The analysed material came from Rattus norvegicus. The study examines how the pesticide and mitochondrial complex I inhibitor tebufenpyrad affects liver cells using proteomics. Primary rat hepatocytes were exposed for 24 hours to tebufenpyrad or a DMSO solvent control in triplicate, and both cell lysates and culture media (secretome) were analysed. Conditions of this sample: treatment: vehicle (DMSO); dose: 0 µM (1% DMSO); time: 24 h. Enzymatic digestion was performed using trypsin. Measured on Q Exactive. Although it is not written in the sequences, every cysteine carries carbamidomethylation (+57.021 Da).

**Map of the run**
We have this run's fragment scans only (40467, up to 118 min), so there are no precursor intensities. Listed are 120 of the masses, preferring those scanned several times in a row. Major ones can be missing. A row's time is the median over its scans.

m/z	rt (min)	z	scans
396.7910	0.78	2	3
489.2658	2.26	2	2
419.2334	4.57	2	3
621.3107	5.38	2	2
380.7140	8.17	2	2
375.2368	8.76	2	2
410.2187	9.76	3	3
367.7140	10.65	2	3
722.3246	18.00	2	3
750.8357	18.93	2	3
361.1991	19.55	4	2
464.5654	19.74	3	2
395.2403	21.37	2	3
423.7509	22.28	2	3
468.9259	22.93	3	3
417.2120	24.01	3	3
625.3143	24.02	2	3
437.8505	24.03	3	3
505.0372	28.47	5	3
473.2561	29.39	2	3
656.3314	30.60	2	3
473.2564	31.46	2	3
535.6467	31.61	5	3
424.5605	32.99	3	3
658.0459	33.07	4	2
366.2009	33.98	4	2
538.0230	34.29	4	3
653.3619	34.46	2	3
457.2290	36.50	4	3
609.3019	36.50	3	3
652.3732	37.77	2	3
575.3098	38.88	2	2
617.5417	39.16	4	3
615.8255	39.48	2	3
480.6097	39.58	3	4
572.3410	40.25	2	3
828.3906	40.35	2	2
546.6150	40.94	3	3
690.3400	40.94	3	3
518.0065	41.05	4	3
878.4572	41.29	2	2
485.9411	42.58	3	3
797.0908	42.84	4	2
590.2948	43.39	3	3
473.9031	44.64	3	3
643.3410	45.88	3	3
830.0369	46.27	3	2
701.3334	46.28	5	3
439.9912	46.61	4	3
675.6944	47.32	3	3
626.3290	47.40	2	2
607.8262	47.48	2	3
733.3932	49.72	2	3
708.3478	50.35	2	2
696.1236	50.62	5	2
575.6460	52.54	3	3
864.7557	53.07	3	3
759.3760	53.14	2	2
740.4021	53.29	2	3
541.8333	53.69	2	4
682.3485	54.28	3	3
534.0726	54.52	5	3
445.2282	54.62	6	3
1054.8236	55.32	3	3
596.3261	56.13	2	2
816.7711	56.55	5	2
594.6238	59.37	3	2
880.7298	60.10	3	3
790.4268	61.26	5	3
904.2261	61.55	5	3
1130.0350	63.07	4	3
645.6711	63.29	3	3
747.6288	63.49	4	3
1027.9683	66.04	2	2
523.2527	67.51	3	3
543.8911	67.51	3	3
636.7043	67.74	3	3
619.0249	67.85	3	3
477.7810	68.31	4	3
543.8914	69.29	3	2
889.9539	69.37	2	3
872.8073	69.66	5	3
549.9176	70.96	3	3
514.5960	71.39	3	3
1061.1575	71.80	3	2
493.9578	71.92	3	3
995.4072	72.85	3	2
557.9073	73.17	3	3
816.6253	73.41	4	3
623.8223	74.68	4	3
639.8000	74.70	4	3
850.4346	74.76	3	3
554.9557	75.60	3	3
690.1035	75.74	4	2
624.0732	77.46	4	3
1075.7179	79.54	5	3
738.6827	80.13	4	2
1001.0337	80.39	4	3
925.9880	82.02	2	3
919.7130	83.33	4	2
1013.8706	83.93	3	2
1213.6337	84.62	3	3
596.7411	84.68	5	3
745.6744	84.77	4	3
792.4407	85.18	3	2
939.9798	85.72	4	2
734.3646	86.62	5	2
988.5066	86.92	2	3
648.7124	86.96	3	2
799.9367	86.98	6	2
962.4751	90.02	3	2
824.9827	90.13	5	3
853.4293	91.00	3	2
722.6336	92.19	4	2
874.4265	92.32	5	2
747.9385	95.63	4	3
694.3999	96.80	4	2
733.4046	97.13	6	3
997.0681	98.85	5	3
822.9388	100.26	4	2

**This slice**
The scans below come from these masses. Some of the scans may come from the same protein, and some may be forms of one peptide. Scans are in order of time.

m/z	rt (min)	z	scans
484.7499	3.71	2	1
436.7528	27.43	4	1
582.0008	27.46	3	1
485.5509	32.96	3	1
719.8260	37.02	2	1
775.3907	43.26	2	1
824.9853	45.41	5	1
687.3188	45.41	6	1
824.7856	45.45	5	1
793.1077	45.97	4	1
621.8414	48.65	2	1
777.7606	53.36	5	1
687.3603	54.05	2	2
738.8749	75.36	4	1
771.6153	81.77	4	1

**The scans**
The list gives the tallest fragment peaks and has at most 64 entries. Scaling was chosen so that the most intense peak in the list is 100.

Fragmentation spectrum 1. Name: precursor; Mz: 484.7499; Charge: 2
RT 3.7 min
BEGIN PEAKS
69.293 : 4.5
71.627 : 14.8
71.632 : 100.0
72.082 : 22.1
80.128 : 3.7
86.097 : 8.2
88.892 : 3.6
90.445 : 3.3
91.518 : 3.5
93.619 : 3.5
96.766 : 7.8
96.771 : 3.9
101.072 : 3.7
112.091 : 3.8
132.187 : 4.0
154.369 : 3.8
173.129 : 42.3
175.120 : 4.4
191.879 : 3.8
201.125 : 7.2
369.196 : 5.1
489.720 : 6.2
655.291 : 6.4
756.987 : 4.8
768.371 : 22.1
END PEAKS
Fragment ions: 175.120 = y1 +R; 369.196 = y3 +GH; 655.291 = y6 +GND; 768.371 = y7 +L; 201.125 = b2 +TV; 173.129 = a2; 72.082 = immonium V; 86.097 = immonium L/I
Plausible peptides:
- TVLGNDGHR 0.95
Source protein: Fibrinogen alpha chain (Fga, P06399)

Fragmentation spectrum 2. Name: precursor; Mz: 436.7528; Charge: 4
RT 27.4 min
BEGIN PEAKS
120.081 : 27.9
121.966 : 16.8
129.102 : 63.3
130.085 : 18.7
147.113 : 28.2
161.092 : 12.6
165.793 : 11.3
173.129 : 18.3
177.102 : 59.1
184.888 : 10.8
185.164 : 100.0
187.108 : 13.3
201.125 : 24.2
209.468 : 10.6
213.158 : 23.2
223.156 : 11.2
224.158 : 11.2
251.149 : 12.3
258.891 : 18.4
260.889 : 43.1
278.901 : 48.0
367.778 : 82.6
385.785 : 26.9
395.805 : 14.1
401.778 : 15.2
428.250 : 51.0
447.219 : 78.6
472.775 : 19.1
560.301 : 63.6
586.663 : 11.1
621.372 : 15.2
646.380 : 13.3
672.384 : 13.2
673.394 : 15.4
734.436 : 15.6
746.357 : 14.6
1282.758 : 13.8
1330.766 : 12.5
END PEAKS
Fragment ions: 147.113 = y1 +K; 447.219 = y4 +GNE; 560.301 = y5 +I; 673.394 = y6 +L; 672.384 = y12²⁺; 213.158 = b2 +LV; 129.102 = y1-H2O; 130.085 = y1-NH3; 185.164 = a2
Plausible peptides:
- LVTSKGDKELLIGNEK 0.90
Source protein: Fibrinogen alpha chain (Fga, P06399)

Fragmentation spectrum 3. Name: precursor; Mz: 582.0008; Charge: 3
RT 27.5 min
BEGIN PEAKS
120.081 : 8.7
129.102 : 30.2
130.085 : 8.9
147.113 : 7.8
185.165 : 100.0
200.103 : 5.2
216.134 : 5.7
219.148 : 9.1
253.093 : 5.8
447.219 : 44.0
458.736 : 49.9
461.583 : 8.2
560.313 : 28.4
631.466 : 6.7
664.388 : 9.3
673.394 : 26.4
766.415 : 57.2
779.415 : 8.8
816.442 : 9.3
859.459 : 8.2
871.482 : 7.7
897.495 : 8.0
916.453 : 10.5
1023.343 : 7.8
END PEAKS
The same neutral mass as scan 2, at another charge and at about the same time. The peaks in common include scan 2's y1, y4, y5 and y6.
Fragment ions: 147.113 = y1 +K; 447.219 = y4 +GNE; 560.313 = y5 +I; 673.394 = y6 +L; 766.415 = y14²⁺; 129.102 = y1-H2O; 130.085 = y1-NH3; 897.495 = y8-H2O; 185.165 = a2; 216.134 = int. SK
Plausible peptides:
- LVTSKGDKELLIGNEK 0.90
Source protein: Fibrinogen alpha chain (Fga, P06399)

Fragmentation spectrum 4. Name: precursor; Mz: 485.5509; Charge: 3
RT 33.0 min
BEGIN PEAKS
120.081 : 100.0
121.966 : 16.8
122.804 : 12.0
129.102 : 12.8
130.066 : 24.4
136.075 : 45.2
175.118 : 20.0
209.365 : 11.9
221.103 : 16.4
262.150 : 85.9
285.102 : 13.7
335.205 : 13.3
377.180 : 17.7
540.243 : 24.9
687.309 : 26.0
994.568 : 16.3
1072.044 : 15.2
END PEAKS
Fragment ions: 175.118 = y1 +R; 262.150 = y2 +S; 377.180 = y3 +D; 540.243 = y4 +Y; 687.309 = y5 +F; 285.102 = b2 +M[Oxidation]H; 221.103 = b2-CH4SO; 120.081 = immonium F; 136.075 = immonium Y
Plausible peptides:
- M[Oxidation]HPELGSFYDSR 0.95
Source protein: Fibrinogen alpha chain (Fga, P06399)

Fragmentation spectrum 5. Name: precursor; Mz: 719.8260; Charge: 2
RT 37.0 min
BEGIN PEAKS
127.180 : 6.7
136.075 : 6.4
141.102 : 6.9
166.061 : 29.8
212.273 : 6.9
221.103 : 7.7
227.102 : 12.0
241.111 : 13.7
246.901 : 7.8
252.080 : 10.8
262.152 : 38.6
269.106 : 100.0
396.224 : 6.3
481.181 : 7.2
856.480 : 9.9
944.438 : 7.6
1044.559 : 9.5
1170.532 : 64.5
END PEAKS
Fragment ions: 262.152 = y2 +SR; 944.438 = y8; 1170.532 = y10 +PE; 269.106 = b2 +MH; 241.111 = a2; 227.102 = int. PE; 136.075 = immonium Y
Plausible peptides:
- MHPELGSFYDSR 0.90
Source protein: Fibrinogen alpha chain (Fga, P06399)

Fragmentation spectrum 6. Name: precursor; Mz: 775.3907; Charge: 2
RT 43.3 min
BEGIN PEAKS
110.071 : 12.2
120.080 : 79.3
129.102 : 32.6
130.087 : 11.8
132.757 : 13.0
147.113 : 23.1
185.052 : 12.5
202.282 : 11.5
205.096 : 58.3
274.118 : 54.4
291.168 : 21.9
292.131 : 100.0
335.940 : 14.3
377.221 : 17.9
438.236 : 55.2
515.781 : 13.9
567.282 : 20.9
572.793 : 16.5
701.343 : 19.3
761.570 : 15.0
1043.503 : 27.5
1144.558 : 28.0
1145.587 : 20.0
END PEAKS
Fragment ions: 147.113 = y1 +K; 291.168 = y3 +GS; 438.236 = y4 +F; 567.282 = y5 +E; 1043.503 = y9; 1144.558 = y10 +T; 572.793 = y10²⁺; 701.343 = y13²⁺ +GSL; 205.096 = b2 +FG; 292.131 = b3 +S; 129.102 = y1-H2O; 130.087 = y1-NH3; 274.118 = b3-H2O; 120.080 = immonium F
Plausible peptides:
- FGSLTSNFKEFGSK at M+1 0.99
Source protein: Fibrinogen alpha chain (Fga, P06399)

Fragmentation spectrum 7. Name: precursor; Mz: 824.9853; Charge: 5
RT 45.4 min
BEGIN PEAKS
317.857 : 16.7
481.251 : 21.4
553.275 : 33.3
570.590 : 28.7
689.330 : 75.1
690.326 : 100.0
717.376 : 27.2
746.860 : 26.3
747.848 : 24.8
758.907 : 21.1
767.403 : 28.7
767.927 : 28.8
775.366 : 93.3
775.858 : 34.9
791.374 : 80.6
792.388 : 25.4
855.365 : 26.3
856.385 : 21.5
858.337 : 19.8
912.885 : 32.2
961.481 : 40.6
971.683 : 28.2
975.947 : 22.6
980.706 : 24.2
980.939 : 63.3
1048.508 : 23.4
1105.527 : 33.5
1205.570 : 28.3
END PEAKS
Fragment ions: 553.275 = y5; 690.326 = y6 +H; 791.374 = y7 +T; 961.481 = y9 +GL; 481.251 = y9²⁺; 689.330 = y13²⁺; 746.860 = y14²⁺ +D; 775.366 = y15²⁺ +G; 855.365 = y16²⁺ +C; 570.590 = y16³⁺; 912.885 = y17²⁺ +D; 1205.570 = b23²⁺; 758.907 = b14-H2O²⁺
Plausible peptides:
- TVLGNDGHREVVKEVVTSDDGSDCGDGMDLGLTHSFSGR at M+2 0.60
- something else 0.40
Source protein: Fibrinogen alpha chain (Fga, P06399), if the peptide is right

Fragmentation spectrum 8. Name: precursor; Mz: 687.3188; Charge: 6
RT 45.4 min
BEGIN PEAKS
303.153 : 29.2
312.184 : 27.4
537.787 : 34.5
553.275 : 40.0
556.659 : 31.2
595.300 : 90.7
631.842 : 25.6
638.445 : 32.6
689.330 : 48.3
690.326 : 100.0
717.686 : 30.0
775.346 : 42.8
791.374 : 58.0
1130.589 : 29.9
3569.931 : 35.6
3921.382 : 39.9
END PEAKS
Fragment ions: 553.275 = y5; 690.326 = y6 +H; 791.374 = y7 +T; 537.787 = y10²⁺ +LGL; 595.300 = y11²⁺ +D; 689.330 = y13²⁺ +GM; 775.346 = y15²⁺ +GD; 717.686 = b20³⁺
Plausible peptides:
- TVLGNDGHREVVKEVVTSDDGSDCGDGMDLGLTHSFSGR 0.60
- something else 0.40
Source protein: Fibrinogen alpha chain (Fga, P06399), if the peptide is right

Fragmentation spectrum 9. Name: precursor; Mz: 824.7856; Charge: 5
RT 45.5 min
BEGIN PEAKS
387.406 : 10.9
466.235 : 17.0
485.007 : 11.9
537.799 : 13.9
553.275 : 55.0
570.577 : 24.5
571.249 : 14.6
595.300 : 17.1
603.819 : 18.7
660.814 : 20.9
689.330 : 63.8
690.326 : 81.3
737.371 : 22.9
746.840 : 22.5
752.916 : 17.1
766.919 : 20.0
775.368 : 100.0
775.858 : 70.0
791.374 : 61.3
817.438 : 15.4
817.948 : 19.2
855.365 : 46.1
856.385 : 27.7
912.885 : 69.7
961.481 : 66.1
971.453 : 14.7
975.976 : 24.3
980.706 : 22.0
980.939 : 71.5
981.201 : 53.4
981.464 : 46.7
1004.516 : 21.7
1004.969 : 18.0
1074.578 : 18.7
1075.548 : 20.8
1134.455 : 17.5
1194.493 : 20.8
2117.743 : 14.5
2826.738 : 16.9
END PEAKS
Fragment ions: 466.235 = y4; 553.275 = y5 +S; 690.326 = y6 +H; 791.374 = y7 +T; 961.481 = y9 +GL; 1074.578 = y10 +L; 595.300 = y11²⁺ +D; 660.814 = y12²⁺ +M; 689.330 = y13²⁺ +G; 746.840 = y14²⁺ +D; 775.368 = y15²⁺ +G; 855.365 = y16²⁺ +C; 570.577 = y16³⁺; 912.885 = y17²⁺ +D; 817.438 = b15²⁺; 1134.455 = y22-H2O²⁺
Plausible peptides:
- TVLGNDGHREVVKEVVTSDDGSDCGDGMDLGLTHSFSGR at M+1 0.90
Source protein: Fibrinogen alpha chain (Fga, P06399)

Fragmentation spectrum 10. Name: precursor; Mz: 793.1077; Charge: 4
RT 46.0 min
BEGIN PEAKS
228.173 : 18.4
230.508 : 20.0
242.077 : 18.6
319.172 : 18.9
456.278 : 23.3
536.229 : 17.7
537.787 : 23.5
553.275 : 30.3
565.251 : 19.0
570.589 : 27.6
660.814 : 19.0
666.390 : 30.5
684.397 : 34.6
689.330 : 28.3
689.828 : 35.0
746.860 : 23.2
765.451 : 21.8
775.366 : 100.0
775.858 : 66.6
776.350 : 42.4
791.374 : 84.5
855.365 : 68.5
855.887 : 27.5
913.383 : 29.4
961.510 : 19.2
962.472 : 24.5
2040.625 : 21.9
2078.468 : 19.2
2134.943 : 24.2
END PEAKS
Fragment ions: 319.172 = y3 +SGR; 553.275 = y5 +SF; 791.374 = y7 +TH; 537.787 = y10²⁺ +LGL; 660.814 = y12²⁺ +MD; 689.330 = y13²⁺ +G; 746.860 = y14²⁺ +D; 775.366 = y15²⁺ +G; 855.365 = y16²⁺ +C; 570.589 = y16³⁺; 456.278 = b4; 684.397 = b6 +EV; 666.390 = b6-H2O; 765.451 = b7-H2O; 689.828 = y13²⁺ 13C
Plausible peptides:
- EVVKEVVTSDDGSDCGDGMDLGLTHSFSGR 0.90
Source protein: Fibrinogen alpha chain (Fga, P06399)

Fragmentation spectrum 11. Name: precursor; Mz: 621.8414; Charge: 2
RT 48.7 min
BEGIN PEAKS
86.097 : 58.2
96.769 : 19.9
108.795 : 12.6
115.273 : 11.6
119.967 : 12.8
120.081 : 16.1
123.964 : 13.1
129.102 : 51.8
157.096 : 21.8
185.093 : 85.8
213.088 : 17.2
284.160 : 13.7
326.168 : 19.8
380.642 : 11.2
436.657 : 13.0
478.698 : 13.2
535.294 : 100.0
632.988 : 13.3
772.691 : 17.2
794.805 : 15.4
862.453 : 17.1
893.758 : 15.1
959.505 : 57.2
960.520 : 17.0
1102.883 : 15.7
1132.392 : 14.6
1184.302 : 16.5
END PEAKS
Fragment ions: 535.294 = y5; 959.505 = y9; 185.093 = b2 +SP; 284.160 = b3 +V; 862.453 = b9; 129.102 = y1-H2O; 157.096 = a2; 213.088 = int. PD; 326.168 = int. PDL; 86.097 = immonium L/I; 120.081 = immonium F
Plausible peptides:
- SPVPDLVPGSFK 0.90
Source protein: Fibrinogen alpha chain (Fga, P06399)

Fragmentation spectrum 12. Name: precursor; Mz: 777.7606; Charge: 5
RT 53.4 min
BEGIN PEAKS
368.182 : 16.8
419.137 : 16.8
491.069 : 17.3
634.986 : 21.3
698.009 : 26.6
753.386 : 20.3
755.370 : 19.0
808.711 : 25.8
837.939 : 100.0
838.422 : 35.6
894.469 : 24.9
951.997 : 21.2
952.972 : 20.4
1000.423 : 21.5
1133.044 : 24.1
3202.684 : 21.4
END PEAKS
Fragment ions: 837.939 = y15²⁺; 894.469 = y16²⁺ +L; 951.997 = y17²⁺ +D; 634.986 = y17³⁺; 1000.423 = y28³⁺; 419.137 = int. TSDD
Plausible peptides:
- EVVKEVVTSDDGSDCGDGMDLGLTHSFSGRLDELSR at M+2 0.60
- something else 0.40
Source protein: Fibrinogen alpha chain (Fga, P06399), if the peptide is right

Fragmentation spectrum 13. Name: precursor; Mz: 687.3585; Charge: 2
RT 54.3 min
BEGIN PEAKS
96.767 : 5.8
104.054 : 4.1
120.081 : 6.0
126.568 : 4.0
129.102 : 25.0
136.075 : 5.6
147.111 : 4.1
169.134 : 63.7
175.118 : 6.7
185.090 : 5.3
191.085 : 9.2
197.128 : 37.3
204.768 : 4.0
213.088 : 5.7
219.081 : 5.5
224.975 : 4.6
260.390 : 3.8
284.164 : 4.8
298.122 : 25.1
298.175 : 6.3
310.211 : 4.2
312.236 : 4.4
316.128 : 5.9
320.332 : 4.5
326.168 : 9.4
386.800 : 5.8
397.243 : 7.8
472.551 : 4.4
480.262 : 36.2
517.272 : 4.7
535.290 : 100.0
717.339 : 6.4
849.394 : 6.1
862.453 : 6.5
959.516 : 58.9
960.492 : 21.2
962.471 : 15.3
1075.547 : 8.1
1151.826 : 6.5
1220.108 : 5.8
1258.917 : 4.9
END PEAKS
Relative to scan 11, the neutral mass is about 131.03 Da heavier. Recurring here: that scan's y5 and y9. Moved by the same mass: scan 11's b2 to 316.128 (b3 here).
Fragment ions: 147.111 = y1 +K; 535.290 = y5; 862.453 = y8 +DLV; 959.516 = y9 +P; 480.262 = y9²⁺; 219.081 = b2 +MS; 316.128 = b3 +P; 129.102 = y1-H2O; 517.272 = y5-H2O; 298.122 = b3-H2O; 191.085 = a2; 169.134 = int. PV-CO; 185.090 = int. SP; 197.128 = int. PV; 213.088 = int. PD; 310.211 = int. LVP; 326.168 = int. PDL; 104.054 = immonium M; 120.081 = immonium F
Plausible peptides:
- MSPVPDLVPGSFK 0.98
Source protein: Fibrinogen alpha chain (Fga, P06399)

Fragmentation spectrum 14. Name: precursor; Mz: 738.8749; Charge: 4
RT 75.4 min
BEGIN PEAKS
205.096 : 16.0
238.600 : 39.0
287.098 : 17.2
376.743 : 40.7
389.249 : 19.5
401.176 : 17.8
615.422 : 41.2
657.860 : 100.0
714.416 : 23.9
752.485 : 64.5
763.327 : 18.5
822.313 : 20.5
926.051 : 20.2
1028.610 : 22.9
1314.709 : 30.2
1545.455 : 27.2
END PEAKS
Fragment ions: 389.249 = y3 +TLR; 615.422 = y5 +LL; 752.485 = y6 +H; 376.743 = y6²⁺; 1028.610 = y8 +YL; 1314.709 = y11 +GND; 657.860 = y11²⁺; 714.416 = y12²⁺ +L; 205.096 = b2 +GF; 287.098 = int. GND
Plausible peptides:
- GFGSLNDKGEGEFWLGNDYLHLLTLR at M+1 0.85
- something else 0.15
Source protein: Fibrinogen alpha chain (Fga, P06399)

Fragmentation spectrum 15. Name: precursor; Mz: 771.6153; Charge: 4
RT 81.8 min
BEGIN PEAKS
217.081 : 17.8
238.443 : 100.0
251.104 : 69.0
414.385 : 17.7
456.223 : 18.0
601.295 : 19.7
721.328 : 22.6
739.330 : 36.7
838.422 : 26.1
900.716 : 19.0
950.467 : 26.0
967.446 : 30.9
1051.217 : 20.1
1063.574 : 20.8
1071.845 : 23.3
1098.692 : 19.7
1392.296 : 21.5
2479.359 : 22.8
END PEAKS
Fragment ions: 950.467 = y8; 1063.574 = y9 +L; 739.330 = b7; 838.422 = b8 +V; 967.446 = b9 +E; 721.328 = b7-H2O
Plausible peptides:
- SNHALSEVEAESDSFMNAVLWLHTHLGS at M+2 0.55
- something else 0.45
Source protein: Acylamino-acid-releasing enzyme (Apeh, P13676), if the peptide is right

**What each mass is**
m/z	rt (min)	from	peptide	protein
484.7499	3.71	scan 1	TVLGNDGHR	Fga
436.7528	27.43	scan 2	LVTSKGDKELLIGNEK	Fga
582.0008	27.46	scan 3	LVTSKGDKELLIGNEK	Fga
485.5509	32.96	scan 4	M[Oxidation]HPELGSFYDSR	Fga
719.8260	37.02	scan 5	MHPELGSFYDSR	Fga
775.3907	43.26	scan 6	FGSLTSNFKEFGSK at M+1	Fga
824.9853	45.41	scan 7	TVLGNDGHREVVKEVVTSDDGSDCGDGMDLGLTHSFSGR at M+2 (uncertain)	Fga, if the peptide is right
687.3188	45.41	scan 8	TVLGNDGHREVVKEVVTSDDGSDCGDGMDLGLTHSFSGR (uncertain)	Fga, if the peptide is right
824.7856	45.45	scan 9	TVLGNDGHREVVKEVVTSDDGSDCGDGMDLGLTHSFSGR at M+1	Fga
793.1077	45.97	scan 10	EVVKEVVTSDDGSDCGDGMDLGLTHSFSGR	Fga
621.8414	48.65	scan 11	SPVPDLVPGSFK	Fga
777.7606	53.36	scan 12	EVVKEVVTSDDGSDCGDGMDLGLTHSFSGRLDELSR at M+2 (uncertain)	Fga, if the peptide is right
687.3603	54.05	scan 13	MSPVPDLVPGSFK	Fga
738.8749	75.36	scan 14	GFGSLNDKGEGEFWLGNDYLHLLTLR at M+1	Fga
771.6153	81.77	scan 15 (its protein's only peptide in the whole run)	SNHALSEVEAESDSFMNAVLWLHTHLGS at M+2 (uncertain)	Apeh, if the peptide is right (rests on one peptide)

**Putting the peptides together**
- Scans 1, 2, 3, 4, 5, 6, 9, 10, 11, 13 and 14: 9 peptides of Fibrinogen alpha chain (Fga, P06399). These scans cover residues 227-239, 376-391, 411-449, 456-481 and 611-636 of its 782 residues. Scans 7, 8 and 12 may belong here too.